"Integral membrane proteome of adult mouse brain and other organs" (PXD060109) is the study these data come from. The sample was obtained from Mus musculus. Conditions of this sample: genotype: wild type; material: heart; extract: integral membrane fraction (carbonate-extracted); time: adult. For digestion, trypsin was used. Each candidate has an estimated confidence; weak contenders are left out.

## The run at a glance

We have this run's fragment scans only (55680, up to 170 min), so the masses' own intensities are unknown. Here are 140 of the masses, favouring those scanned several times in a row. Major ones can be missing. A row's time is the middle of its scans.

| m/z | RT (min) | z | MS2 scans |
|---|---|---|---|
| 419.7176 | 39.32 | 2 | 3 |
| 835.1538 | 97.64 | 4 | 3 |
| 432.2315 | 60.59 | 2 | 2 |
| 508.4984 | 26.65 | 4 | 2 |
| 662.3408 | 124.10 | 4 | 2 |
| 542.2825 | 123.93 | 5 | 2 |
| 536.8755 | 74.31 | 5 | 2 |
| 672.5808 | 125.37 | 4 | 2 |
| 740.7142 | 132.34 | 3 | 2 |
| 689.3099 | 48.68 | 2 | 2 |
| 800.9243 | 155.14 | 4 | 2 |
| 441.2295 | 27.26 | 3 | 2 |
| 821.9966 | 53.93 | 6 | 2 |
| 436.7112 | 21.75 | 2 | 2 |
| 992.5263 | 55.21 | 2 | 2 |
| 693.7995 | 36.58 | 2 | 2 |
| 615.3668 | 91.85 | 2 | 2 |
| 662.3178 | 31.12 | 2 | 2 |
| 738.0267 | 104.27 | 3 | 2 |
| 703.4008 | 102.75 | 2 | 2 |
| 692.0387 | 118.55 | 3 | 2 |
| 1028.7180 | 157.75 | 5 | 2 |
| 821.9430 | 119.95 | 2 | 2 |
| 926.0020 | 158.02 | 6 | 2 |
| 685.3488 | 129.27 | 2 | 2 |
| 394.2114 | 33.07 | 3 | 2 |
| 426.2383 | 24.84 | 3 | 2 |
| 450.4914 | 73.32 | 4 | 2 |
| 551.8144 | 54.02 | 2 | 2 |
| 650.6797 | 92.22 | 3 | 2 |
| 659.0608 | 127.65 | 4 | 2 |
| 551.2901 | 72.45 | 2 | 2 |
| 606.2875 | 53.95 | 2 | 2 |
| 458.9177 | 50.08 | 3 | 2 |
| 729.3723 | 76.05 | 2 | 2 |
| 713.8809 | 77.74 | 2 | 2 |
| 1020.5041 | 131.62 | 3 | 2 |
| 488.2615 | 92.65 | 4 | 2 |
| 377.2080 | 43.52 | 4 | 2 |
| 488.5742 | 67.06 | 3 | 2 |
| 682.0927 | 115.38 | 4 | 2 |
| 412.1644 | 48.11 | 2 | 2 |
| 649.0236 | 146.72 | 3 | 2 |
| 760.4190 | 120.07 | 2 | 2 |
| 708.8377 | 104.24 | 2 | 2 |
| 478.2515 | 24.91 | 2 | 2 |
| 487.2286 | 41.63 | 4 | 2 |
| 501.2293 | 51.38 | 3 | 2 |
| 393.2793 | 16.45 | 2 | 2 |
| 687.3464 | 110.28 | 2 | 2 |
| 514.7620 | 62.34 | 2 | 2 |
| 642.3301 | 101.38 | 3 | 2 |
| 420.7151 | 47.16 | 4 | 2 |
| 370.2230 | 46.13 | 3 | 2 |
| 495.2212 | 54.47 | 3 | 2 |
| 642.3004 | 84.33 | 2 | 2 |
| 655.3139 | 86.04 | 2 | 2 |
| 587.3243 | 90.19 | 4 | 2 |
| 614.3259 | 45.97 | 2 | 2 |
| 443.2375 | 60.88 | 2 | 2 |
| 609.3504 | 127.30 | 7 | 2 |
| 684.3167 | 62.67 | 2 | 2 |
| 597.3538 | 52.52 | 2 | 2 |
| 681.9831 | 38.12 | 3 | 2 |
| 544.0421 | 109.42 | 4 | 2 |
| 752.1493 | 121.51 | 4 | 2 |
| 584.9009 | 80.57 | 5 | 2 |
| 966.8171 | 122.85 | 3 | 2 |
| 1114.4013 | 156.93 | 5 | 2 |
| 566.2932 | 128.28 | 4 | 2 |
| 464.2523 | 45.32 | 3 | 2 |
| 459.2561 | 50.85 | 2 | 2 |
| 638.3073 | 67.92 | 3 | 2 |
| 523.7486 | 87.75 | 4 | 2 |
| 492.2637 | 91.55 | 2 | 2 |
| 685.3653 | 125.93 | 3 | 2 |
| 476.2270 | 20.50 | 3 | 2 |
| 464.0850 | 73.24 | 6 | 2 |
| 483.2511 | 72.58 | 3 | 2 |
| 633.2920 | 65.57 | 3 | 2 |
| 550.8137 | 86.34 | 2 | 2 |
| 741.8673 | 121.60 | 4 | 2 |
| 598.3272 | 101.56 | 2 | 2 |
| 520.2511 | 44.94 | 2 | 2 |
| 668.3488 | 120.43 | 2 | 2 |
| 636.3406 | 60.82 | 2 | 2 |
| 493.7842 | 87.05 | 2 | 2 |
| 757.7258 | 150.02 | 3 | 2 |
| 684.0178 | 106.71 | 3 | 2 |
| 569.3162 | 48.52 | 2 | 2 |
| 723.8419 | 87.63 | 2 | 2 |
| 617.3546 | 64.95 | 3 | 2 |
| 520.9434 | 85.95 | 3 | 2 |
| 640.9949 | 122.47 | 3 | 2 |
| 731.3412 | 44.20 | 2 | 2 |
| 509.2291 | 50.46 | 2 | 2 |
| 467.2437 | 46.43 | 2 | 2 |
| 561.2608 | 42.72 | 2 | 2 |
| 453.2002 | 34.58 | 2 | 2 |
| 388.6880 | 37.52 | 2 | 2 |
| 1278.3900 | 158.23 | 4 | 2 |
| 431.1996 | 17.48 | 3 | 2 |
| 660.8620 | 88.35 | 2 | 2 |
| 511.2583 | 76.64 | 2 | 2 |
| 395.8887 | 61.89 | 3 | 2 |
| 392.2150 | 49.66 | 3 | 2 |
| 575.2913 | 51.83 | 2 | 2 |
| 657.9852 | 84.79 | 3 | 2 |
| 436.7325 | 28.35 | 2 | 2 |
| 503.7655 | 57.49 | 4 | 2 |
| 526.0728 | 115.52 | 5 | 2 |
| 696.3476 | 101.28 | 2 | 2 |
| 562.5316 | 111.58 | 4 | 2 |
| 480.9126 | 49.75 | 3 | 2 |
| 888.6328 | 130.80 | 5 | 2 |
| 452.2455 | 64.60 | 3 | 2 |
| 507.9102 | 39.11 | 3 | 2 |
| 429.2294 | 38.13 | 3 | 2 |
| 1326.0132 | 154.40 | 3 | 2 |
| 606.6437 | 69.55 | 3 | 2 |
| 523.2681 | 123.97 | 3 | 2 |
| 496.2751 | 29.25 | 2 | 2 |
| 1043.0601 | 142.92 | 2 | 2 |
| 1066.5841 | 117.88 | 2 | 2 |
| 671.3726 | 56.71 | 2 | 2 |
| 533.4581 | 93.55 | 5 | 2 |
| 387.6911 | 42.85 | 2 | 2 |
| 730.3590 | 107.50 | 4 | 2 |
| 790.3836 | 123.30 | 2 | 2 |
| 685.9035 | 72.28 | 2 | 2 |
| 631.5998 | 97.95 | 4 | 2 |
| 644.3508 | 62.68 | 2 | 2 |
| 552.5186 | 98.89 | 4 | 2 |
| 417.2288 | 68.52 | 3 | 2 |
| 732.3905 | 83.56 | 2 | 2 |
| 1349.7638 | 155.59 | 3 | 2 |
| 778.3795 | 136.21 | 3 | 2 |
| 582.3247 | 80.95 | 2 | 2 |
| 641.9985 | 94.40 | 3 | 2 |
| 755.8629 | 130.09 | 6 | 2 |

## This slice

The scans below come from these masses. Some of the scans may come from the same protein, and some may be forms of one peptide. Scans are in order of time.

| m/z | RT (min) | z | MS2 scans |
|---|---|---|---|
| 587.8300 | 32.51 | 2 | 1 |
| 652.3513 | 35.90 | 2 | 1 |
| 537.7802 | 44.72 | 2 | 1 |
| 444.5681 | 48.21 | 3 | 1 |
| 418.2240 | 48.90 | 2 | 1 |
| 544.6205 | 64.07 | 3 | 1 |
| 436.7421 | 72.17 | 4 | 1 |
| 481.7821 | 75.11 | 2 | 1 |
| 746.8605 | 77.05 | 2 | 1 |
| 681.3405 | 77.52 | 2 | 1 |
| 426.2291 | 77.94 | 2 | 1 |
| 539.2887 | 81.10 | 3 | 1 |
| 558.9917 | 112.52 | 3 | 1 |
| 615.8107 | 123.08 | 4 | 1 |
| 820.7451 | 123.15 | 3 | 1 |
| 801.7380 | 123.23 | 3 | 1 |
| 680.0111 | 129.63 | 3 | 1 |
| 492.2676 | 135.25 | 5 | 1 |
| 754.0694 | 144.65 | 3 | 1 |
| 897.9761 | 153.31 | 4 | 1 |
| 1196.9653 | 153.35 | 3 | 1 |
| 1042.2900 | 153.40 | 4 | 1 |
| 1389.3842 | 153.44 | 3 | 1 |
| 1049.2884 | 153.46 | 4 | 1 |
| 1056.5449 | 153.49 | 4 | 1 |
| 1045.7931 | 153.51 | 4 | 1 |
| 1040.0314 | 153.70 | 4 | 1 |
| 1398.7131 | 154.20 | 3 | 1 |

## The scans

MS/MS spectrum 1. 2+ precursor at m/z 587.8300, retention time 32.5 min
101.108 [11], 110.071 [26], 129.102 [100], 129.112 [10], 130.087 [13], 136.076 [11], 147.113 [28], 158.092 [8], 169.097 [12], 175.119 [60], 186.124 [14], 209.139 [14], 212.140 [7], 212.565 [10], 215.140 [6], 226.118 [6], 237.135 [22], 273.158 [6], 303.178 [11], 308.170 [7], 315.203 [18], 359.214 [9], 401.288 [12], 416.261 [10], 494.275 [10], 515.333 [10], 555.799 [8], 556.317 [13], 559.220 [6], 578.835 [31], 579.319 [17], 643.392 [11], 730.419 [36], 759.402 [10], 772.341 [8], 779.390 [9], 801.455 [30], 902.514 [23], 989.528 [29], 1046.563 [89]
Ions assigned:
* 175.119 = y1 +R
* 303.178 = y2 +Q
* 416.261 = y3 +L
* 515.333 = y4 +V
* 643.392 = y5 +Q
* 730.419 = y6 +S
* 801.455 = y7 +A
* 902.514 = y8 +T
* 989.528 = y9 +S
* 1046.563 = y10 +G
* 186.124 = b2 +KG
* 273.158 = b3 +S
* 759.402 = b8
* 158.092 = y1-17
* 169.097 = b2-17
* 101.108 = a1
* 578.835 = p-18^2
* 579.319 = p-17^2
* 129.112 = immonium R
Best match: KGSTASQVLQR
ID confidence: very strong
From: Solute carrier family 25 member 3 (Slc25a3, Q8VEM8)

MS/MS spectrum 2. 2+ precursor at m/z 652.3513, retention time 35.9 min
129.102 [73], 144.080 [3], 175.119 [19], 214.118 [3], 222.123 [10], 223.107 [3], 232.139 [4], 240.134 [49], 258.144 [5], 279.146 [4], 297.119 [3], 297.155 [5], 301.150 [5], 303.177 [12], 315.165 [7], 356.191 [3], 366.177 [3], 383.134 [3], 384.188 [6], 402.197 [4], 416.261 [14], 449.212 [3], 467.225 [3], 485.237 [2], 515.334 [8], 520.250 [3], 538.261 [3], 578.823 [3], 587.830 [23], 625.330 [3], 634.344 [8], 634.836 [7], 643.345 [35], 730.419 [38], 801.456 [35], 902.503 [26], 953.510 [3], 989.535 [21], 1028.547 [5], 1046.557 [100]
Against scan 1, this peptide measures about 129.04 Da heavier. Shared peaks include that scan's y2, y3, y4, y6, y7, y8, y9 and y10. Moved by the same mass: that scan's b2 to 315.165 (b3 here), b3 to 402.197 (b4 here).
Ions assigned:
* 175.119 = y1 +R
* 303.177 = y2 +Q
* 416.261 = y3 +L
* 515.334 = y4 +V
* 730.419 = y6 +SQ
* 801.456 = y7 +A
* 902.503 = y8 +T
* 989.535 = y9 +S
* 1046.557 = y10 +G
* 587.830 = y11^2 +K
* 258.144 = b2 +EK
* 315.165 = b3 +G
* 402.197 = b4 +S
* 1028.547 = y10-18
* 578.823 = y11-18^2
* 240.134 = b2-18
* 297.155 = b3-18
* 384.188 = b4-18
* 485.237 = b5-18
* 643.345 = p-18^2
Best match: EKGSTASQVLQR
ID confidence: very strong
From: Solute carrier family 25 member 3 (Slc25a3, Q8VEM8)

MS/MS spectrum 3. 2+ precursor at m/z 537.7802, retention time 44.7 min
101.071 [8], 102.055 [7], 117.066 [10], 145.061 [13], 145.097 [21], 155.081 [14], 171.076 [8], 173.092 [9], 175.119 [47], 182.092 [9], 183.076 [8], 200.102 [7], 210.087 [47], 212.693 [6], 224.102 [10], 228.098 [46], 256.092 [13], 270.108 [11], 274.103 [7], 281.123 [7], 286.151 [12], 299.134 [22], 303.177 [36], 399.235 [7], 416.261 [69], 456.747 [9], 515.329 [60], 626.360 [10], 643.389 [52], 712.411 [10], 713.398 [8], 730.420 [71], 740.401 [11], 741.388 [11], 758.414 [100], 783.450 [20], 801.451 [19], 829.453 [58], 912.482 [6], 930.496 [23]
Against scan 1, the neutral mass is about 100.10 Da lighter. Shared peaks include scan 1's y1, y2, y3, y4 and y5.
Ions assigned:
* 175.119 = y1 +R
* 303.177 = y2 +Q
* 416.261 = y3 +L
* 515.329 = y4 +V
* 643.389 = y5 +Q
* 758.414 = y6 +S(+27.99)
* 829.453 = y7 +A
* 930.496 = y8 +T
* 145.061 = b2 +GS
* 286.151 = y2-17
* 399.235 = y3-17
* 626.360 = y5-17
* 740.401 = y6-18
* 741.388 = y6-17
* 912.482 = y8-18
* 456.747 = y8-18^2
* 228.098 = b3-18
* 299.134 = b4-18
* 117.066 = a2
* 145.097 = int(TA-28)
* 155.081 = int(TA-18)
* 173.092 = int(TA)
* 101.071 = immonium Q
Best match: GSTAS(+27.99)QVLQR
ID confidence: moderate
Competing matches: GST(+27.99)ASQVLQR [very weak]
The fragments leave the site open.
From: Solute carrier family 25 member 3 (Slc25a3, Q8VEM8)

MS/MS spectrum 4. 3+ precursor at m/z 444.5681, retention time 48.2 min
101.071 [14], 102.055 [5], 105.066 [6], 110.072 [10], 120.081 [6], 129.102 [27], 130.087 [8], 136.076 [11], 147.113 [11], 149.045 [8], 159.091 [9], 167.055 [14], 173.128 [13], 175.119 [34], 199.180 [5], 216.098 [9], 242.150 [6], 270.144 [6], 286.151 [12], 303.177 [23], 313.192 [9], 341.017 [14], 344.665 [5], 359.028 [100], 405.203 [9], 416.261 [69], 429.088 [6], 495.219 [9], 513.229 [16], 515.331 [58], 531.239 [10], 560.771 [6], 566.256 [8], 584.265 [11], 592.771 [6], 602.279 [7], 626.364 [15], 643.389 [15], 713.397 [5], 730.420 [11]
Ions assigned:
* 175.119 = y1 +R
* 303.177 = y2 +Q
* 416.261 = y3 +L
* 515.331 = y4 +V
* 643.389 = y5 +Q
* 730.420 = y6 +S
* 531.239 = b5
* 602.279 = b6 +A
* 286.151 = y2-17
* 626.364 = y5-17
* 713.397 = y6-17
* 513.229 = b5-18
* 584.265 = b6-18
* 216.098 = int(SQ)
* 242.150 = int(LQ)
* 101.071 = immonium Q
* 102.055 = immonium E
Best match: (+27.99)-EKGSTASQVLQR
ID confidence: very weak
Competing matches: EKGS(+27.99)TASQVLQR [very weak]; EKGST(+27.99)ASQVLQR [very weak]
The fragments leave the site open.
From: Solute carrier family 25 member 3 (Slc25a3, Q8VEM8)

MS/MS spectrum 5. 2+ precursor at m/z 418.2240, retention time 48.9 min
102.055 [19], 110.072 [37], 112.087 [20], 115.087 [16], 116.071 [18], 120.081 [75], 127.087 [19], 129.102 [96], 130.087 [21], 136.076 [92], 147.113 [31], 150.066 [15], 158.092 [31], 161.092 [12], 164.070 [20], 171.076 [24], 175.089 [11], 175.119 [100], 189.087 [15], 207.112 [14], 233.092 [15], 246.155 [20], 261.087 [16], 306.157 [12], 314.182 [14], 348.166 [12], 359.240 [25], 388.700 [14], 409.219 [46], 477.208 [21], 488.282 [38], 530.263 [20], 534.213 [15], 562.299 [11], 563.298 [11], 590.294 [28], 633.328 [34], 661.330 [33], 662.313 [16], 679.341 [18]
Ions assigned: -
Best match: not identified

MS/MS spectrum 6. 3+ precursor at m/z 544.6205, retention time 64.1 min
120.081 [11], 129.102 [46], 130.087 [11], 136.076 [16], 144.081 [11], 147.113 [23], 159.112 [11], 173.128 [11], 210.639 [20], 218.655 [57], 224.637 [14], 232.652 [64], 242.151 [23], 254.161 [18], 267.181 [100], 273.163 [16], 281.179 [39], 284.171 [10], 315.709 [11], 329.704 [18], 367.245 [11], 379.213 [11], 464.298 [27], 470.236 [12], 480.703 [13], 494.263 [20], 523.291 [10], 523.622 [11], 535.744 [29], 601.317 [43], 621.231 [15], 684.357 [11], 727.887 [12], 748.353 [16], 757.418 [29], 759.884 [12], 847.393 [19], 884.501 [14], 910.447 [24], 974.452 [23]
Ions assigned:
* 147.113 = y1 +K
* 601.317 = y5
* 748.353 = y6 +M(+15.99)
* 974.452 = y8 +PE
* 759.884 = y13^2
* 367.245 = b3 +LPR
* 464.298 = b4 +P
* 232.652 = b4^2
* 281.179 = b5^2 +P
* 329.704 = b6^2 +P
* 884.501 = b8 +PE
* 129.102 = y1-18
* 130.087 = y1-17
* 684.357 = y6-64
* 910.447 = y8-64
* 727.887 = y13-64^2
* 523.291 = p-64^3
* 523.622 = p-64^3 M+1
Best match: LPRPPPPEM(+15.99)PES(+27.99)LK
ID confidence: strong
From: Solute carrier family 25 member 3 (Slc25a3, Q8VEM8)

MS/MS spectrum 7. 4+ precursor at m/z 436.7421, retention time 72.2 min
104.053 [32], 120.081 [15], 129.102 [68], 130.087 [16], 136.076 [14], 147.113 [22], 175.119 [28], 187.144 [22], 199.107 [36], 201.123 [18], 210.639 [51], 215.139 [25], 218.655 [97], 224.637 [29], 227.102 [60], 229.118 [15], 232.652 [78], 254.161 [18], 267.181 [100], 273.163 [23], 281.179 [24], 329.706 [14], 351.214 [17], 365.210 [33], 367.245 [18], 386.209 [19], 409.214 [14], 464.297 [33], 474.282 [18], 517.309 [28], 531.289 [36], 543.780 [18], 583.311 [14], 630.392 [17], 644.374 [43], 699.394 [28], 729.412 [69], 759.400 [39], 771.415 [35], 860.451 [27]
Relative to scan 6, the neutral mass is about 112.10 Da heavier. Recurring here: scan 6's b3, b4, b4^2, b5^2, b6^2 and y1. Moved by the same mass: that scan's y6 to 860.451 (y7 here).
Ions assigned:
* 147.113 = y1 +K
* 729.412 = y6
* 365.210 = y6^2
* 860.451 = y7 +M
* 543.780 = y9^2 +PE
* 367.245 = b3 +LPR
* 464.297 = b4 +P
* 232.652 = b4^2
* 281.179 = b5^2 +P
* 329.706 = b6^2 +P
* 129.102 = y1-18
* 130.087 = y1-17
* 175.119 = b3-18^2
* 351.214 = int(PRP)
* 583.311 = int(PES(+27.99)LK)
* 104.053 = immonium M
Best match: LPRPPPPEMPES(+27.99)LKK
ID confidence: moderate
From: Solute carrier family 25 member 3 (Slc25a3, Q8VEM8), if the peptide is right

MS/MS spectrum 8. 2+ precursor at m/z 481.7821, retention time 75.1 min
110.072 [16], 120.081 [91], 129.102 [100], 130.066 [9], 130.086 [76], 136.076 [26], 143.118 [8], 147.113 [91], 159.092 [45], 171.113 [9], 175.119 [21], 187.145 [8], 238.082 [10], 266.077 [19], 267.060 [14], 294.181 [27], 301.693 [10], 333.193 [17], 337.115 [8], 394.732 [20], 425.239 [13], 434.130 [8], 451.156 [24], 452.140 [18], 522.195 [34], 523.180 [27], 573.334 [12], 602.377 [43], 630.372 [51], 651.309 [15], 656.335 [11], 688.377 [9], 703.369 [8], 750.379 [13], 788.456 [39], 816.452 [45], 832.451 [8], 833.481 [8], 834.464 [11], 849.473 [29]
Ions assigned:
* 147.113 = y1 +K
* 333.193 = y2 +W
* 849.473 = y7
* 425.239 = y7^2
* 171.113 = b2 +LG
* 630.372 = b6
* 816.452 = b7 +W
* 129.102 = y1-18
* 130.086 = y1-17
* 832.451 = y7-17
* 143.118 = a2
* 602.377 = a6
* 788.456 = a7
* 120.081 = immonium F
* 159.092 = immonium W
Best match: LGFRGVWK
ID confidence: very strong
From: Solute carrier family 25 member 3 (Slc25a3, Q8VEM8)

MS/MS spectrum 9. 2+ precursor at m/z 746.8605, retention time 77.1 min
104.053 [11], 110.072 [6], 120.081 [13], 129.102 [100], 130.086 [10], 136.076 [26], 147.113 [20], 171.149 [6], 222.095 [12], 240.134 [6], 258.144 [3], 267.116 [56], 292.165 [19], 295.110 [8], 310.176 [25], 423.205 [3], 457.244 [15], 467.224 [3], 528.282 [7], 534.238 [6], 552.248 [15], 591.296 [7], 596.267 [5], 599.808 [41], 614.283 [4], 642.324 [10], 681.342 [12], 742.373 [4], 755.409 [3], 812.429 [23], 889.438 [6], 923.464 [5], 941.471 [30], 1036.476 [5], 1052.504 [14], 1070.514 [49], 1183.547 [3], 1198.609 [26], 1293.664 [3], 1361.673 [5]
Ions assigned:
* 147.113 = y1 +K
* 310.176 = y2 +Y
* 457.244 = y3 +F
* 528.282 = y4 +A
* 642.324 = y5 +N
* 755.409 = y6 +L
* 812.429 = y7 +G
* 941.471 = y8 +E
* 1070.514 = y9 +E
* 1198.609 = y10 +K
* 599.808 = y10^2
* 1361.673 = y11 +Y
* 681.342 = y11^2
* 295.110 = b2 +MY
* 423.205 = b3 +K
* 552.248 = b4 +E
* 1036.476 = b9
* 1183.547 = b10 +F
* 129.102 = y1-18
* 130.086 = y1-17
* 292.165 = y2-18
* 923.464 = y8-18
* 1052.504 = y9-18
* 591.296 = y10-17^2
* 534.238 = b4-18
* 267.116 = a2
* 240.134 = int(KE-18)
* 258.144 = int(KE)
* 104.053 = immonium M
* 120.081 = immonium F
* 136.076 = immonium Y
Best match: MYKEEGLNAFYK
ID confidence: very strong
From: Solute carrier family 25 member 3 (Slc25a3, Q8VEM8)

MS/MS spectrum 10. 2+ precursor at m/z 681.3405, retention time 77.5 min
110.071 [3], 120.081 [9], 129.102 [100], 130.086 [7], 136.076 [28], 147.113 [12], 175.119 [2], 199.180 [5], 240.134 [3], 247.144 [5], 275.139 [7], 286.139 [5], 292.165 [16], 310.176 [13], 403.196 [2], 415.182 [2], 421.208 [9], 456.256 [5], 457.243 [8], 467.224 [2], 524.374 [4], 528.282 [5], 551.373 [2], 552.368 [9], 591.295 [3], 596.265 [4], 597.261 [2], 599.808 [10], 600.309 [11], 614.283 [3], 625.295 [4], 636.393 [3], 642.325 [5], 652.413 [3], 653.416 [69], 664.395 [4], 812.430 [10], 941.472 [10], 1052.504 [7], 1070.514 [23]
Against scan 9, this peptide measures about 131.04 Da lighter. Recurring here: that scan's y2, y3, y4, y5, y7, y8, y9 and y10^2. Moved by the same mass: that scan's b3 to 292.165 (b2 here), b4 to 421.208 (b3 here), b10 to 1052.504 (b9 here).
Ions assigned:
* 147.113 = y1 +K
* 310.176 = y2 +Y
* 457.243 = y3 +F
* 528.282 = y4 +A
* 642.325 = y5 +N
* 812.430 = y7 +GL
* 941.472 = y8 +E
* 1070.514 = y9 +E
* 599.808 = y10^2 +K
* 292.165 = b2 +YK
* 421.208 = b3 +E
* 1052.504 = b9
* 129.102 = y1-18
* 130.086 = y1-17
* 625.295 = y5-17
* 591.295 = y10-17^2
* 275.139 = b2-17
* 403.196 = b3-18
* 120.081 = immonium F
* 136.076 = immonium Y
* 600.309 = y10^2 M+1
Best match: YKEEGLNAFYK
ID confidence: very strong
From: Solute carrier family 25 member 3 (Slc25a3, Q8VEM8)

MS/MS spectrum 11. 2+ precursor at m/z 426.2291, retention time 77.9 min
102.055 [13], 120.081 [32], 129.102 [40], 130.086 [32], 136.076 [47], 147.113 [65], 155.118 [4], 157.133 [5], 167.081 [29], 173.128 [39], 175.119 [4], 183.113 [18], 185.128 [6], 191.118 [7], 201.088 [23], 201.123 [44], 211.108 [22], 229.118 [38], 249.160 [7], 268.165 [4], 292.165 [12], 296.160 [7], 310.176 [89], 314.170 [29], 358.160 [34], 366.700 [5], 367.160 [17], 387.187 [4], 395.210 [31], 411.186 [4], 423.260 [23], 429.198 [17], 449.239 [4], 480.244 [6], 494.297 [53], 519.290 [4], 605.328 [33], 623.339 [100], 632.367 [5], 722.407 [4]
Ions assigned:
* 147.113 = y1 +K
* 310.176 = y2 +Y
* 423.260 = y3 +L
* 494.297 = y4 +A
* 623.339 = y5 +E
* 722.407 = y6 +V
* 229.118 = b2 +(+27.99)-TV
* 358.160 = b3 +E
* 429.198 = b4 +A
* 129.102 = y1-18
* 130.086 = y1-17
* 292.165 = y2-18
* 605.328 = y5-18
* 211.108 = b2-18
* 411.186 = b4-18
* 102.055 = a1
* 201.123 = a2
* 157.133 = int(AL-28)
* 185.128 = int(AL)
* 201.088 = int(EA)
* 296.160 = int(EAL-18)
* 314.170 = int(EAL)
* 136.076 = immonium Y
Best match: (+27.99)-TVEALYK
ID confidence: moderate
Competing matches: T(+27.99)VEALYK [very weak]
The fragments leave the site open.
From: Solute carrier family 25 member 3 (Slc25a3, Q8VEM8)

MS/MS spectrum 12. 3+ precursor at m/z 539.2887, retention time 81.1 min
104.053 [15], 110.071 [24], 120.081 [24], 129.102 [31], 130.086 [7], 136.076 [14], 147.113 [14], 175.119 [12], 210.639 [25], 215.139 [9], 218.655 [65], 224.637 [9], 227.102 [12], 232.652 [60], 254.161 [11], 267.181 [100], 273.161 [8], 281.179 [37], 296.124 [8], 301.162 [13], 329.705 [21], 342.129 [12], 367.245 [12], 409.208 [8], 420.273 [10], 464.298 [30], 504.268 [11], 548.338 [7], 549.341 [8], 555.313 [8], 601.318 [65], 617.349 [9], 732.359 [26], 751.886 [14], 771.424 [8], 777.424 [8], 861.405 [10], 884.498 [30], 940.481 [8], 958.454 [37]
Against scan 6, the neutral mass is about 16.00 Da lighter. The peaks in common include that scan's b3, b4, b4^2, b5^2, b6^2, b8, y1 and y5. Shifted by that mass, divided by the ion's charge: that scan's y6 to 732.359, y8 to 958.454, y13^2 to 751.886.
Ions assigned:
* 147.113 = y1 +K
* 504.268 = y4 +ES(+27.99)L
* 601.318 = y5 +P
* 301.162 = y5^2
* 732.359 = y6 +M
* 861.405 = y7 +E
* 958.454 = y8 +P
* 751.886 = y13^2
* 367.245 = b3 +LPR
* 464.298 = b4 +P
* 232.652 = b4^2
* 281.179 = b5^2 +P
* 329.705 = b6^2 +P
* 884.498 = b8 +PE
* 129.102 = y1-18
* 130.086 = y1-17
* 175.119 = b3-18^2
* 227.102 = int(PE)
* 254.161 = int(PR)
* 342.129 = int(PES(+27.99))
* 104.053 = immonium M
Best match: LPRPPPPEMPES(+27.99)LK
ID confidence: strong
From: Solute carrier family 25 member 3 (Slc25a3, Q8VEM8)

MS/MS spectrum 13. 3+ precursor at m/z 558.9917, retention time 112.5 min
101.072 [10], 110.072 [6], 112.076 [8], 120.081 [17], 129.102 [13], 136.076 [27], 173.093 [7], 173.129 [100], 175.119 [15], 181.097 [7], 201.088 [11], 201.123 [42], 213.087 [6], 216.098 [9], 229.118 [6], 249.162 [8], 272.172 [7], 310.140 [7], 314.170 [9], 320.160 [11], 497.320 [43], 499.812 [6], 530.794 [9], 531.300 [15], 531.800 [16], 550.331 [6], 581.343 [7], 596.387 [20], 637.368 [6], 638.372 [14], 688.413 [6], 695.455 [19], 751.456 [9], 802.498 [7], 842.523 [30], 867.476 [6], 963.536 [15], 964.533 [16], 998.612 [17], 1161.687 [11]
Ions assigned:
* 175.119 = y1 +R
* 272.172 = y2 +P
* 497.320 = y4 +PK
* 249.162 = y4^2
* 596.387 = y5 +V
* 695.455 = y6 +V
* 842.523 = y7 +F
* 998.612 = y8 +K(+27.99)
* 499.812 = y8^2
* 1161.687 = y9 +Y
* 581.343 = y9^2
* 201.123 = b2 +TV
* 173.129 = a2
* 173.093 = int(EA-28)
* 201.088 = int(EA)
* 229.118 = int(VE)
* 314.170 = int(EAL)
* 320.160 = int(YK(+27.99))
* 120.081 = immonium F
* 136.076 = immonium Y
Best match: TVEALYK(+27.99)FVVPKPR
ID confidence: strong
From: Solute carrier family 25 member 3 (Slc25a3, Q8VEM8)

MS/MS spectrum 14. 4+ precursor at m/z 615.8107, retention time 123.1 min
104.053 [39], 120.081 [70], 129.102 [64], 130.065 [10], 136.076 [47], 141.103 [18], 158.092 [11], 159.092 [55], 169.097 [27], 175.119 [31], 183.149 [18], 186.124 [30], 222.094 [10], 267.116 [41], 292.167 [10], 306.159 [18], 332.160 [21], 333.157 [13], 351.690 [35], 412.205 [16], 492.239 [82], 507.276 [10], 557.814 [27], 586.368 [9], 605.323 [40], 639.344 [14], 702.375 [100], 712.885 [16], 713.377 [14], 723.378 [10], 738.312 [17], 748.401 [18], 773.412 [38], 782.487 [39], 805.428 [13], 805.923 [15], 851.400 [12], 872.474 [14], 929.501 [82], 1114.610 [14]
Ions assigned:
* 175.119 = y1 +R
* 306.159 = y2 +M
* 492.239 = y3 +W
* 605.323 = y4 +L
* 702.375 = y5 +P
* 351.690 = y5^2
* 773.412 = y6 +A
* 872.474 = y7 +V
* 929.501 = y8 +G
* 1114.610 = y9 +K(+57.02)
* 557.814 = y9^2
* 639.344 = y10^2 +Y
* 712.885 = y11^2 +F
* 748.401 = y12^2 +A
* 738.312 = b6
* 851.400 = b7 +L
* 158.092 = y1-17
* 267.116 = a2
* 141.103 = int(AP-28)
* 169.097 = int(AP)
* 292.167 = int(YK)
* 333.157 = int(NAF)
* 104.053 = immonium M
* 120.081 = immonium F
* 136.076 = immonium Y
* 159.092 = immonium W
Best match: MYKEEGLNAFYK(+57.02)GVAPLWMR
ID confidence: strong
From: Solute carrier family 25 member 3 (Slc25a3, Q8VEM8)

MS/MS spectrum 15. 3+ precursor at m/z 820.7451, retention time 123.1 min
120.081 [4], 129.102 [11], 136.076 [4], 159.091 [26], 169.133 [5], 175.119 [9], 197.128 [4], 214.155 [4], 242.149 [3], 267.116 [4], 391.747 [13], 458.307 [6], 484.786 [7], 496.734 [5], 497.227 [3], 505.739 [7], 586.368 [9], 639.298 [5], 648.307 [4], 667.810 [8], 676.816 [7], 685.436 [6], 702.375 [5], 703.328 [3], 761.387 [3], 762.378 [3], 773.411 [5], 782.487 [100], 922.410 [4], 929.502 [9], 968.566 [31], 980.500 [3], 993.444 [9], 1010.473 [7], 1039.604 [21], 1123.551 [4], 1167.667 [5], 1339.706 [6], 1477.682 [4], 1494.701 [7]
Ions assigned:
* 175.119 = y1 +R
* 702.375 = y5
* 773.411 = y6 +A
* 929.502 = y8 +GV
* 267.116 = a2
* 120.081 = immonium F
* 136.076 = immonium Y
* 159.091 = immonium W
Best match: MYKEEGLNAFYK(+57.02)GVAPLWMR
ID confidence: very weak
Competing matches: MYK(+57.02)EEGLNAFYKGVAPLWMR [very weak]; (+57.02)-MYKEEGLNAFYKGVAPLWMR [very weak]
The fragments leave the site open.
From: Solute carrier family 25 member 3 (Slc25a3, Q8VEM8), if the peptide is right

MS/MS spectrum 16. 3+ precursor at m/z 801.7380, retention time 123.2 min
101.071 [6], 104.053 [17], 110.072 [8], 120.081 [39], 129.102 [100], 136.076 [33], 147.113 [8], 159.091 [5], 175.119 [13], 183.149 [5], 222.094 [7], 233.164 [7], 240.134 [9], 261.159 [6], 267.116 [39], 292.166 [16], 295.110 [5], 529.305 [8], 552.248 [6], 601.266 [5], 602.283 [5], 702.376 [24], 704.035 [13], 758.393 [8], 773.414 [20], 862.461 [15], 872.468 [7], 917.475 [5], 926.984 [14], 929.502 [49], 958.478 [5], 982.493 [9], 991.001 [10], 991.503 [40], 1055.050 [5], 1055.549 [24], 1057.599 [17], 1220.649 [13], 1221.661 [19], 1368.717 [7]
Relative to scan 14, this peptide measures about 57.02 Da lighter. Recurring here: that scan's y1, y5, y6, y7 and y8. Moved by the same mass, divided by the ion's charge: scan 14's y9 to 1057.599, y9^2 to 529.305.
Ions assigned:
* 175.119 = y1 +R
* 702.376 = y5
* 773.414 = y6 +A
* 872.468 = y7 +V
* 929.502 = y8 +G
* 1057.599 = y9 +K
* 529.305 = y9^2
* 1220.649 = y10 +Y
* 991.001 = y17^2
* 1055.050 = y18^2 +K
* 295.110 = b2 +MY
* 552.248 = b4 +KE
* 917.475 = y16-18^2
* 982.493 = y17-17^2
* 267.116 = a2
* 292.166 = int(YK)
* 104.053 = immonium M
* 120.081 = immonium F
* 136.076 = immonium Y
* 159.091 = immonium W
* 1221.661 = y10 M+1
Best match: MYKEEGLNAFYKGVAPLWMR
ID confidence: very strong
From: Solute carrier family 25 member 3 (Slc25a3, Q8VEM8)

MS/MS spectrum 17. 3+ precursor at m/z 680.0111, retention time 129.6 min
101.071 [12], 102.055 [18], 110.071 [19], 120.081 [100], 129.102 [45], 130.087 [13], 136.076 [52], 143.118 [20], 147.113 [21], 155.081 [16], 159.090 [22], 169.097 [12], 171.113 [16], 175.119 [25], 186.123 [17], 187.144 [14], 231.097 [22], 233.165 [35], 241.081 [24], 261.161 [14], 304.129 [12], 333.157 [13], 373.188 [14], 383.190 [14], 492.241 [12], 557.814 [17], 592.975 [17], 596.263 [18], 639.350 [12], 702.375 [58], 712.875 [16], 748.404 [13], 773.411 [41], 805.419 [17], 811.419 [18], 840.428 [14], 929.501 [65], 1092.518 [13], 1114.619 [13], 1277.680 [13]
Against scan 16, the neutral mass is about 365.18 Da lighter. The peaks in common include that scan's y1, y5, y6 and y8.
Ions assigned:
* 175.119 = y1 +R
* 492.241 = y3 +WM
* 702.375 = y5 +PL
* 773.411 = y6 +A
* 929.501 = y8 +GV
* 1114.619 = y9 +K(+57.02)
* 557.814 = y9^2
* 1277.680 = y10 +Y
* 639.350 = y10^2
* 712.875 = y11^2 +F
* 748.404 = y12^2 +A
* 805.419 = y13^2 +N
* 241.081 = b2-18
* 596.263 = b6-18
* 102.055 = a1
* 231.097 = a2
* 143.118 = int(GL-28)
* 169.097 = int(AP)
* 171.113 = int(GL)
* 333.157 = int(NAF)
* 120.081 = immonium F
* 136.076 = immonium Y
* 159.090 = immonium W
Best match: EEGLNAFYK(+57.02)GVAPLWMR
ID confidence: moderate
From: Solute carrier family 25 member 3 (Slc25a3, Q8VEM8), if the peptide is right

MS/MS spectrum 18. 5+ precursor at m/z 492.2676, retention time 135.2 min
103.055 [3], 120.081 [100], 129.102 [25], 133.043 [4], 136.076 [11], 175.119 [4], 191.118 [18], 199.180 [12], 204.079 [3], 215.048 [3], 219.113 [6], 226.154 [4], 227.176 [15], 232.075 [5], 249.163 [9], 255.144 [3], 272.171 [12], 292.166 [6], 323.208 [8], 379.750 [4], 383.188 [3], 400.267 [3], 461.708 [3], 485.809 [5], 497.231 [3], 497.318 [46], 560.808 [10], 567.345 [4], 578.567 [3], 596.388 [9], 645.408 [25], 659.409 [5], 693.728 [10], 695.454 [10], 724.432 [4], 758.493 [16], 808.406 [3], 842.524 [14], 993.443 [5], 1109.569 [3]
Against scan 13, this peptide measures about 782.35 Da heavier. Recurring here: that scan's y1, y2, y4, y4^2, y5, y6 and y7.
Ions assigned:
* 175.119 = y1 +R
* 272.171 = y2 +P
* 400.267 = y3 +K
* 497.318 = y4 +P
* 249.163 = y4^2
* 596.388 = y5 +V
* 695.454 = y6 +V
* 842.524 = y7 +F
* 485.809 = y8^2 +K
* 567.345 = y9^2 +Y
* 659.409 = y11^2 +AL
* 693.728 = y17^3
* 219.113 = b2 +FA
* 808.406 = b13^2
* 255.144 = y2-17
* 497.231 = b8-18^2
* 191.118 = a2
* 204.079 = int(AC(+57.02)-28)
* 226.154 = int(PK)
* 232.075 = int(AC(+57.02))
* 292.166 = int(YK)
* 323.208 = int(PKP)
* 120.081 = immonium F
* 133.043 = immonium C(cam)
* 136.076 = immonium Y
Best match: FAC(+57.02)FERTVEALYKFVVPKPR
ID confidence: very strong
From: Solute carrier family 25 member 3 (Slc25a3, Q8VEM8)

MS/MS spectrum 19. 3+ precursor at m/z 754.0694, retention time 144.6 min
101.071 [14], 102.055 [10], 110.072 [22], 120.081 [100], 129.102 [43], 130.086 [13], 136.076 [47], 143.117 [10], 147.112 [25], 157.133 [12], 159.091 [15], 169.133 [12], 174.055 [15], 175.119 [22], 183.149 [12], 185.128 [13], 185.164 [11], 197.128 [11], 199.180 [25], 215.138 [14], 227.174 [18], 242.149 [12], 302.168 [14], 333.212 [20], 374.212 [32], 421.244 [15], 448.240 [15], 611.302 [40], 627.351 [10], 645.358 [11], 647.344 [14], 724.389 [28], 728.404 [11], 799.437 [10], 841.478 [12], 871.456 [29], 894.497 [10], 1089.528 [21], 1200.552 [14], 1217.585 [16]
Ions assigned:
* 147.112 = y1 +K
* 333.212 = y3 +SV
* 448.240 = y4 +D
* 611.302 = y5 +Y
* 724.389 = y6 +I
* 871.456 = y7 +F
* 1089.528 = y8 +W(+31.99)
* 1217.585 = y9 +Q
* 227.174 = b2 +II
* 374.212 = b3 +M(+15.99)
* 645.358 = b6 +IGT
* 129.102 = y1-18
* 130.086 = y1-17
* 1200.552 = y9-17
* 627.351 = b6-18
* 841.478 = b8-18
* 199.180 = a2
* 157.133 = int(AL-28)
* 185.128 = int(AL)
* 197.128 = int(TL-18)
* 215.138 = int(TL)
* 242.149 = int(LQ)
* 101.071 = immonium Q
* 120.081 = immonium F
* 136.076 = immonium Y
* 159.091 = immonium W
Best match: IIM(+15.99)IGTLTALQW(+31.99)FIYDSVK
ID confidence: strong
From: Solute carrier family 25 member 3 (Slc25a3, Q8VEM8)

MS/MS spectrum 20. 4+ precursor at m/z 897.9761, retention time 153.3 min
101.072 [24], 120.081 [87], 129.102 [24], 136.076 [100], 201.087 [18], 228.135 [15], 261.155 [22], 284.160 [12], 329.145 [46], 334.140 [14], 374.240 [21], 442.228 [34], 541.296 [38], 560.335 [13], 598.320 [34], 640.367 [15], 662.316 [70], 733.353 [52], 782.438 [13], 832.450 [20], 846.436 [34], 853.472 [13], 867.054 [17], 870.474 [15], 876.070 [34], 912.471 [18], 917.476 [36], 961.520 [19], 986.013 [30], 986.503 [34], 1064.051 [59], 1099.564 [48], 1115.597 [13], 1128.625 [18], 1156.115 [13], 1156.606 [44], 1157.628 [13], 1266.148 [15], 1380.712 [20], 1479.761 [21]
Ions assigned:
* 261.155 = y2 +NK
* 374.240 = y3 +L
* 560.335 = y5 +SV
* 1128.625 = y11
* 1380.712 = y13 +S(+27.99)H
* 1479.761 = y14 +V
* 832.450 = y16^2 +AI
* 912.471 = y17^2 +C(+57.02)
* 986.013 = y18^2 +F
* 1064.051 = y20^2 +GV
* 1099.564 = y21^2 +A
* 1156.115 = y22^2 +I
* 1266.148 = y24^2 +GY
* 201.087 = b2 +AE
* 329.145 = b3 +Q
* 442.228 = b4 +L
* 541.296 = b5 +V
* 640.367 = b6 +V
* 1115.597 = b11
* 129.102 = y1-18
* 870.474 = b8-18
* 228.135 = int(LN)
* 101.072 = immonium Q
* 120.081 = immonium F
* 136.076 = immonium Y
Best match: AEQLVVTFVAGYIAGVFC(+57.02)AIVS(+27.99)HPADSVVSVLNK
ID confidence: weak
Competing matches: AEQLVVTFVAGYIAGVFC(+57.02)AIVSHPADS(+27.99)VVSVLNK [very weak]
The fragments leave the site open.
From: Solute carrier family 25 member 3 (Slc25a3, Q8VEM8), if the peptide is right

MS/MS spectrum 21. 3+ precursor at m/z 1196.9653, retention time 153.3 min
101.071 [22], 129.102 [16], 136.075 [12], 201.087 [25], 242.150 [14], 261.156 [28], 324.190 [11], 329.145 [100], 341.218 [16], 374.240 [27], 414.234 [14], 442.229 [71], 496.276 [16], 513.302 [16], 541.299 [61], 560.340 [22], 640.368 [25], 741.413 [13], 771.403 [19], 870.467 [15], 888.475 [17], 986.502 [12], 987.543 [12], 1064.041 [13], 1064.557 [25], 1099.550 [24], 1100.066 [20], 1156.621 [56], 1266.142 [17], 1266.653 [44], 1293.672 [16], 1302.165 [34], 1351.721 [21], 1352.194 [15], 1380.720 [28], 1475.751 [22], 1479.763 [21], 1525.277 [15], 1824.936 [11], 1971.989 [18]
Ions assigned:
* 261.156 = y2 +NK
* 374.240 = y3 +L
* 560.340 = y5 +SV
* 1156.621 = y11
* 1293.672 = y12 +H
* 1380.720 = y13 +S
* 1479.763 = y14 +V
* 1064.041 = y20^2
* 1099.550 = y21^2 +A
* 1266.142 = y24^2 +GYI
* 201.087 = b2 +AE
* 329.145 = b3 +Q
* 442.229 = b4 +L
* 541.299 = b5 +V
* 640.368 = b6 +V
* 741.413 = b7 +T
* 888.475 = b8 +F
* 987.543 = b9 +V
* 129.102 = y1-18
* 870.467 = b8-18
* 414.234 = a4
* 513.302 = a5
* 242.150 = int(QL)
* 341.218 = int(QLV)
* 101.071 = immonium Q
* 136.075 = immonium Y
* 1266.653 = y24^2 M+1
Best match: AEQLVVTFVAGYIAGVFC(+57.02)AIVSHPADS(+27.99)VVSVLNK
ID confidence: moderate
From: Solute carrier family 25 member 3 (Slc25a3, Q8VEM8), if the peptide is right

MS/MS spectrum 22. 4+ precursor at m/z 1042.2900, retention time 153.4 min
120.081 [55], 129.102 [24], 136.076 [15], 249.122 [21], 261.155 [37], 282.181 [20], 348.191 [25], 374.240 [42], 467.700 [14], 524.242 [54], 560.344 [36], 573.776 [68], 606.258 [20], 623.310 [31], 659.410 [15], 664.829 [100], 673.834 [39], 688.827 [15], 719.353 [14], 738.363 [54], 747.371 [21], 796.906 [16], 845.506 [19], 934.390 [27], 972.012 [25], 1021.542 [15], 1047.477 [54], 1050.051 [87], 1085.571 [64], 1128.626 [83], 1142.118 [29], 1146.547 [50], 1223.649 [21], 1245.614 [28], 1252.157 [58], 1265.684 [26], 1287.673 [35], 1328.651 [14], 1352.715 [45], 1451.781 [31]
Ions assigned:
* 261.155 = y2 +NK
* 374.240 = y3 +L
* 560.344 = y5 +SV
* 659.410 = y6 +V
* 845.506 = y8 +SV
* 1128.626 = y11 +PAD
* 1265.684 = y12 +H
* 1352.715 = y13 +S
* 1451.781 = y14 +V
* 972.012 = y18^2
* 1021.542 = y19^2 +V
* 1050.051 = y20^2 +G
* 1085.571 = y21^2 +A
* 1142.118 = y22^2 +I
* 1223.649 = y23^2 +Y
* 1252.157 = y24^2 +G
* 1287.673 = y25^2 +A
* 606.258 = b5
* 934.390 = b8 +AEQ
* 467.700 = b8^2
* 1047.477 = b9 +L
* 524.242 = b9^2
* 1146.547 = b10 +V
* 573.776 = b10^2
* 1245.614 = b11 +V
* 623.310 = b11^2
* 673.834 = b12^2 +T
* 747.371 = b13^2 +F
* 796.906 = b14^2 +V
* 129.102 = y1-18
* 1328.651 = b12-18
* 664.829 = b12-18^2
* 738.363 = b13-18^2
* 249.122 = int(TF)
* 348.191 = int(VTF)
* 120.081 = immonium F
* 136.076 = immonium Y
Best match: SEC(+57.02)TKAEQLVVTFVAGYIAGVFC(+57.02)AIVSHPADSVVSVLNK
ID confidence: very strong
From: Solute carrier family 25 member 3 (Slc25a3, Q8VEM8)

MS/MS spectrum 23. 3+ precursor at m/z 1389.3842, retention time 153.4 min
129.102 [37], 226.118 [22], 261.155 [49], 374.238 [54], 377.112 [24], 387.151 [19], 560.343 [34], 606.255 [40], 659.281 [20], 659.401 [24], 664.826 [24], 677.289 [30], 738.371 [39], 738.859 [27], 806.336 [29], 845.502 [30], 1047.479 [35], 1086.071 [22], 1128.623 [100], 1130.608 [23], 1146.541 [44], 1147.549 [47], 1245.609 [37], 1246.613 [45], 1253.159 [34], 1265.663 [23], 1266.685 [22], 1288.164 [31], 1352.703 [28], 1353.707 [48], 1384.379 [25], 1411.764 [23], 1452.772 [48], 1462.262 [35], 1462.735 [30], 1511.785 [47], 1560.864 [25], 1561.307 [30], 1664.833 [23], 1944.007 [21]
The same neutral mass as scan 22, at another charge and at about the same time. Recurring here: scan 22's y2, y3, y5, y6, y8, y11, y12 and y13.
Ions assigned:
* 261.155 = y2 +NK
* 374.238 = y3 +L
* 560.343 = y5 +SV
* 659.401 = y6 +V
* 845.502 = y8 +SV
* 1128.623 = y11 +PAD
* 1265.663 = y12 +H
* 1352.703 = y13 +S
* 377.112 = b3 +SEC(+57.02)
* 606.255 = b5 +TK
* 677.289 = b6 +A
* 806.336 = b7 +E
* 1047.479 = b9 +QL
* 1146.541 = b10 +V
* 1245.609 = b11 +V
* 129.102 = y1-18
* 1452.772 = y28-17^2
* 659.281 = b6-18
* 664.826 = b12-18^2
* 738.371 = b13-18^2
* 738.859 = b13-17^2
* 1147.549 = b10 M+1
* 1246.613 = b11 M+1
Best match: SEC(+57.02)TKAEQLVVTFVAGYIAGVFC(+57.02)AIVSHPADSVVSVLNK
ID confidence: strong
From: Solute carrier family 25 member 3 (Slc25a3, Q8VEM8)

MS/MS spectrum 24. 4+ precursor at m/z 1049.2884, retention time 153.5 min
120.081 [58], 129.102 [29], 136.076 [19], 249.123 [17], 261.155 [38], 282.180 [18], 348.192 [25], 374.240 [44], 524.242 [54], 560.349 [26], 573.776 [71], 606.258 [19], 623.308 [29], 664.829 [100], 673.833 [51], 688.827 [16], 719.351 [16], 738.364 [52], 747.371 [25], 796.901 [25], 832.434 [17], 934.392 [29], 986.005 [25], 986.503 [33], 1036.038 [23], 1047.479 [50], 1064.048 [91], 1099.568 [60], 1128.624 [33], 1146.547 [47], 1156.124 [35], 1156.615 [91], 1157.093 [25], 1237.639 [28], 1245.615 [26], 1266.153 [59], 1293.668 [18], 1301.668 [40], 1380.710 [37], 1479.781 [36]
Compared with scan 22, the neutral mass is about 27.99 Da heavier. Recurring here: that scan's b10^2, b11, b11^2, b12^2, b13^2, b14^2, y2 and y3. Shifted by that mass, divided by the ion's charge: scan 22's y11 to 1156.615, y12 to 1293.668, y13 to 1380.710, y14 to 1479.781, y18^2 to 986.005.
Ions assigned:
* 261.155 = y2 +NK
* 374.240 = y3 +L
* 1156.615 = y11
* 1293.668 = y12 +H
* 1380.710 = y13 +S
* 1479.781 = y14 +V
* 986.005 = y18^2
* 1064.048 = y20^2 +GV
* 1099.568 = y21^2 +A
* 1156.124 = y22^2 +I
* 1237.639 = y23^2 +Y
* 1266.153 = y24^2 +G
* 1301.668 = y25^2 +A
* 606.258 = b5
* 934.392 = b8 +AEQ
* 1047.479 = b9 +L
* 524.242 = b9^2
* 1146.547 = b10 +V
* 573.776 = b10^2
* 1245.615 = b11 +V
* 623.308 = b11^2
* 673.833 = b12^2 +T
* 747.371 = b13^2 +F
* 796.901 = b14^2 +V
* 129.102 = y1-18
* 664.829 = b12-18^2
* 738.364 = b13-18^2
* 249.123 = int(TF)
* 348.192 = int(VTF)
* 120.081 = immonium F
* 136.076 = immonium Y
* 986.503 = y18^2 M+1
Best match: SEC(+57.02)TKAEQLVVTFVAGYIAGVFC(+57.02)AIVSHPADS(+27.99)VVSVLNK
ID confidence: weak
Competing matches: SEC(+57.02)TKAEQLVVTFVAGYIAGVFC(+57.02)AIVS(+27.99)HPADSVVSVLNK [very weak]; SEC(+57.02)TKAEQLVVTFVAGYIAGVFC(+57.02)AIVSHPADSVVS(+27.99)VLNK [very weak]
The fragments leave the site open.
From: Solute carrier family 25 member 3 (Slc25a3, Q8VEM8)

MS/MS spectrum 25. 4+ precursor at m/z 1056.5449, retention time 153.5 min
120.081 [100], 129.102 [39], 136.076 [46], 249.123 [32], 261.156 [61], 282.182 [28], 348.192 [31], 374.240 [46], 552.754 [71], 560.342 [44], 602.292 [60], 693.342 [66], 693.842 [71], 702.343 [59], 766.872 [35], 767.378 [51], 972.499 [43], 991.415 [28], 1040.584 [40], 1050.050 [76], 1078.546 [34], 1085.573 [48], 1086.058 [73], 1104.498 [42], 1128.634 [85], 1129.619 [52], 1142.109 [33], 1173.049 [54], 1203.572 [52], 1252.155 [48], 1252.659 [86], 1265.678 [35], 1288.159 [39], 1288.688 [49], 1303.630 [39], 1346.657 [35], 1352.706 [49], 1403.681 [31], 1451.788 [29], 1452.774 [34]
Ions assigned:
* 261.156 = y2 +NK
* 374.240 = y3 +L
* 560.342 = y5 +SV
* 1128.634 = y11
* 1265.678 = y12 +H
* 1352.706 = y13 +S
* 1451.788 = y14 +V
* 1050.050 = y20^2
* 1085.573 = y21^2 +A
* 1142.109 = y22^2 +I
* 1252.155 = y24^2 +GY
* 991.415 = b8
* 1104.498 = b9 +L
* 552.754 = b9^2
* 1203.572 = b10 +V
* 602.292 = b10^2
* 1403.681 = b12 +VT
* 702.343 = b12^2
* 129.102 = y1-18
* 1452.774 = y28-17^2
* 693.342 = b12-18^2
* 693.842 = b12-17^2
* 766.872 = b13-18^2
* 767.378 = b13-17^2
* 249.123 = int(TF)
* 348.192 = int(VTF)
* 120.081 = immonium F
* 136.076 = immonium Y
* 1252.659 = y24^2 M+1
Best match: SEC(+57.02)TK(+57.02)AEQLVVTFVAGYIAGVFC(+57.02)AIVSHPADSVVSVLNK
ID confidence: very weak
From: Solute carrier family 25 member 3 (Slc25a3, Q8VEM8), if the peptide is right

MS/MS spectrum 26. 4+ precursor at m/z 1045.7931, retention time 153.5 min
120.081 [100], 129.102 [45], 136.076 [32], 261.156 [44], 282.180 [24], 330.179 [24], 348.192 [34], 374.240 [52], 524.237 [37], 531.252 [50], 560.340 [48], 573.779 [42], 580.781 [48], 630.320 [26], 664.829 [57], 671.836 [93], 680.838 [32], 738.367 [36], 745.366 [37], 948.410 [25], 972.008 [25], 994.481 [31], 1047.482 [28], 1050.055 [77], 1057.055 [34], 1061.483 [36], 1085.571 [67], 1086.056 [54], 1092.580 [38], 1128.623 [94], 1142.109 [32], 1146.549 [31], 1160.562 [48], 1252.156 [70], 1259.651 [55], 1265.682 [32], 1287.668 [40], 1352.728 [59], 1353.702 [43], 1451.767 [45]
Ions assigned:
* 261.156 = y2 +NK
* 374.240 = y3 +L
* 560.340 = y5 +SV
* 1128.623 = y11
* 1265.682 = y12 +H
* 1352.728 = y13 +S
* 1451.767 = y14 +V
* 972.008 = y18^2
* 1050.055 = y20^2 +GV
* 1085.571 = y21^2 +A
* 1142.109 = y22^2 +I
* 1252.156 = y24^2 +GY
* 1287.668 = y25^2 +A
* 948.410 = b8
* 1061.483 = b9 +L
* 531.252 = b9^2
* 1160.562 = b10 +V
* 580.781 = b10^2
* 1259.651 = b11 +V
* 630.320 = b11^2
* 680.838 = b12^2 +T
* 129.102 = y1-18
* 671.836 = b12-18^2
* 745.366 = b13-18^2
* 330.179 = int(VTF-18)
* 348.192 = int(VTF)
* 120.081 = immonium F
* 136.076 = immonium Y
Best match: SE(+14.02)C(+57.02)TKAEQLVVTFVAGYIAGVFC(+57.02)AIVSHPADSVVSVLNK
ID confidence: very weak
Competing matches: SEC(+57.02)TKAE(+14.02)QLVVTFVAGYIAGVFC(+57.02)AIVSHPADSVVSVLNK [very weak]; SEC(+57.02)TK(+14.02)AEQLVVTFVAGYIAGVFC(+57.02)AIVSHPADSVVSVLNK [very weak]
The fragments leave the site open.
From: Solute carrier family 25 member 3 (Slc25a3, Q8VEM8), if the peptide is right

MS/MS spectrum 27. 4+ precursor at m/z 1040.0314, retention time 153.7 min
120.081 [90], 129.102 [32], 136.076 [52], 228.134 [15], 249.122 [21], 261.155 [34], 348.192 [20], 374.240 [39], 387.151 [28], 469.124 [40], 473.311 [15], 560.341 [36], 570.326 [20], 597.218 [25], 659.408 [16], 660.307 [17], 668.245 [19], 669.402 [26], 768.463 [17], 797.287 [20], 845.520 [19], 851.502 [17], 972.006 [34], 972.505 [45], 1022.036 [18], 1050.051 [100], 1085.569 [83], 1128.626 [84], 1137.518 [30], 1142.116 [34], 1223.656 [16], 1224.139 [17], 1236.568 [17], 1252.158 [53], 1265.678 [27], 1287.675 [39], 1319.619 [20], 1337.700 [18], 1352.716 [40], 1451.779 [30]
Compared with scan 23, this peptide measures about 9.03 Da lighter. Shared peaks include that scan's y2, y3, y5, y6, y8, y11, y12 and y13. Moved by the same mass: that scan's b5 to 597.218, b7 to 797.287, b10 to 1137.518, b11 to 1236.568.
Ions assigned:
* 261.155 = y2 +NK
* 374.240 = y3 +L
* 473.311 = y4 +V
* 560.341 = y5 +S
* 659.408 = y6 +V
* 845.520 = y8 +SV
* 1128.626 = y11 +PAD
* 1265.678 = y12 +H
* 1352.716 = y13 +S
* 1451.779 = y14 +V
* 972.006 = y18^2
* 1050.051 = y20^2 +GV
* 1085.569 = y21^2 +A
* 1142.116 = y22^2 +I
* 1223.656 = y23^2 +Y
* 1252.158 = y24^2 +G
* 1287.675 = y25^2 +A
* 469.124 = b4
* 597.218 = b5 +K
* 797.287 = b7 +AE
* 1137.518 = b10 +QLV
* 1236.568 = b11 +V
* 129.102 = y1-18
* 1319.619 = b12-18
* 660.307 = b12-18^2
* 228.134 = int(LN)
* 249.122 = int(TF)
* 348.192 = int(VTF)
* 120.081 = immonium F
* 136.076 = immonium Y
* 972.505 = y18^2 M+1
Best match: SEC(+47.98)TKAEQLVVTFVAGYIAGVFC(+57.02)AIVSHPADSVVSVLNK
ID confidence: weak
From: Solute carrier family 25 member 3 (Slc25a3, Q8VEM8), if the peptide is right

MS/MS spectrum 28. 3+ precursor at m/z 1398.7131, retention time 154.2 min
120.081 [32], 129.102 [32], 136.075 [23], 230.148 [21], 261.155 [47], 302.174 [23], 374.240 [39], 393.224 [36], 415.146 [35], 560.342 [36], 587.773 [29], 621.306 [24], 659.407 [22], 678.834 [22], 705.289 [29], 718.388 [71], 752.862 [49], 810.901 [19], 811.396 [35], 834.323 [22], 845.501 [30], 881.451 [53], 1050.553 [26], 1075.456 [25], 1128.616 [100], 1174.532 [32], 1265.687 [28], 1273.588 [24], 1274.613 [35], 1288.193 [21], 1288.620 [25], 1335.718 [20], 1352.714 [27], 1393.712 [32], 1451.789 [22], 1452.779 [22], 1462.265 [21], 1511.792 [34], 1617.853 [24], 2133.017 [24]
Ions assigned:
* 261.155 = y2 +NK
* 374.240 = y3 +L
* 560.342 = y5 +SV
* 659.407 = y6 +V
* 845.501 = y8 +SV
* 1128.616 = y11 +PAD
* 1265.687 = y12 +H
* 1352.714 = y13 +S
* 1451.789 = y14 +V
* 705.289 = b6
* 834.323 = b7 +E
* 1075.456 = b9 +QL
* 1174.532 = b10 +V
* 587.773 = b10^2
* 1273.588 = b11 +V
* 810.901 = b14^2 +TFV
* 129.102 = y1-18
* 1452.779 = y28-17^2
* 678.834 = b12-18^2
* 752.862 = b13-17^2
* 230.148 = int(TK)
* 120.081 = immonium F
* 136.075 = immonium Y
* 811.396 = b14^2 M+1
Best match: S(+27.99)EC(+57.02)TKAEQLVVTFVAGYIAGVFC(+57.02)AIVSHPADSVVSVLNK
ID confidence: very weak
Competing matches: SEC(+57.02)TK(+27.99)AEQLVVTFVAGYIAGVFC(+57.02)AIVSHPADSVVSVLNK [very weak]; SEC(+57.02)T(+27.99)KAEQLVVTFVAGYIAGVFC(+57.02)AIVSHPADSVVSVLNK [very weak]
The fragments leave the site open.
From: Solute carrier family 25 member 3 (Slc25a3, Q8VEM8), if the peptide is right

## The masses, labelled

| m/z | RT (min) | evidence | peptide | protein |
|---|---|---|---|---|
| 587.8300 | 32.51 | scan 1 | KGSTASQVLQR | Slc25a3 |
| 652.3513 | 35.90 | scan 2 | EKGSTASQVLQR | Slc25a3 |
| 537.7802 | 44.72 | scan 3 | GSTAS(+27.99)QVLQR (site uncertain) | Slc25a3 |
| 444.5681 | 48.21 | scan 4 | (+27.99)-EKGSTASQVLQR (site uncertain) | Slc25a3 |
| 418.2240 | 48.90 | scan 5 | unassigned | - |
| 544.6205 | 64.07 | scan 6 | LPRPPPPEM(+15.99)PES(+27.99)LK | Slc25a3 |
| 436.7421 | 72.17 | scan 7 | LPRPPPPEMPES(+27.99)LKK (uncertain) | Slc25a3, if the peptide is right |
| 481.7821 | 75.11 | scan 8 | LGFRGVWK | Slc25a3 |
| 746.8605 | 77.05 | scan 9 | MYKEEGLNAFYK | Slc25a3 |
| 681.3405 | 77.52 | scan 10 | YKEEGLNAFYK | Slc25a3 |
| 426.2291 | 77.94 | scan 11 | (+27.99)-TVEALYK (site uncertain) | Slc25a3 |
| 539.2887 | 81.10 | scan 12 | LPRPPPPEMPES(+27.99)LK | Slc25a3 |
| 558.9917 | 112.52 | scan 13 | TVEALYK(+27.99)FVVPKPR | Slc25a3 |
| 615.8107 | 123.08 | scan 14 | MYKEEGLNAFYK(+57.02)GVAPLWMR | Slc25a3 |
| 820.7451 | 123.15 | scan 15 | MYKEEGLNAFYK(+57.02)GVAPLWMR (only a guess) | Slc25a3, if the peptide is right |
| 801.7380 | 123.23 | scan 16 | MYKEEGLNAFYKGVAPLWMR | Slc25a3 |
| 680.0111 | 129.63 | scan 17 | EEGLNAFYK(+57.02)GVAPLWMR (uncertain) | Slc25a3, if the peptide is right |
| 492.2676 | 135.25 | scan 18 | FAC(+57.02)FERTVEALYKFVVPKPR | Slc25a3 |
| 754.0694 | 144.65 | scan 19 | IIM(+15.99)IGTLTALQW(+31.99)FIYDSVK | Slc25a3 |
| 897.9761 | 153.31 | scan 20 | AEQLVVTFVAGYIAGVFC(+57.02)AIVS(+27.99)HPADSVVSVLNK (only a guess) | Slc25a3, if the peptide is right |
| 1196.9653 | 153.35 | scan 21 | AEQLVVTFVAGYIAGVFC(+57.02)AIVSHPADS(+27.99)VVSVLNK (uncertain) | Slc25a3, if the peptide is right |
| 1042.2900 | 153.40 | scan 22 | SEC(+57.02)TKAEQLVVTFVAGYIAGVFC(+57.02)AIVSHPADSVVSVLNK | Slc25a3 |
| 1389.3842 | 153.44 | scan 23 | SEC(+57.02)TKAEQLVVTFVAGYIAGVFC(+57.02)AIVSHPADSVVSVLNK | Slc25a3 |
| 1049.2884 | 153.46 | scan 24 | SEC(+57.02)TKAEQLVVTFVAGYIAGVFC(+57.02)AIVSHPADS(+27.99)VVSVLNK (site uncertain) | Slc25a3 |
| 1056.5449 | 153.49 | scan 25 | SEC(+57.02)TK(+57.02)AEQLVVTFVAGYIAGVFC(+57.02)AIVSHPADSVVSVLNK (only a guess) | Slc25a3, if the peptide is right |
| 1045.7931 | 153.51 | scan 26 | SE(+14.02)C(+57.02)TKAEQLVVTFVAGYIAGVFC(+57.02)AIVSHPADSVVSVLNK (only a guess) | Slc25a3, if the peptide is right |
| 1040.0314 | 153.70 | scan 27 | SEC(+47.98)TKAEQLVVTFVAGYIAGVFC(+57.02)AIVSHPADSVVSVLNK (uncertain) | Slc25a3, if the peptide is right |
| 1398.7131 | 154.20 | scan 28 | S(+27.99)EC(+57.02)TKAEQLVVTFVAGYIAGVFC(+57.02)AIVSHPADSVVSVLNK (only a guess) | Slc25a3, if the peptide is right |

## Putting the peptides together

- Scans 1, 2, 3, 4, 6, 8, 9, 10, 11, 12, 13, 14, 16, 18, 19, 22, 23 and 24: 13 peptides of Solute carrier family 25 member 3 (Slc25a3, Q8VEM8). These scans cover residues 202-221, 230-308, 314-332 and 337-350 of its 357 residues. Scans 7, 15, 17, 20, 21, 25, 26, 27 and 28 may belong here too.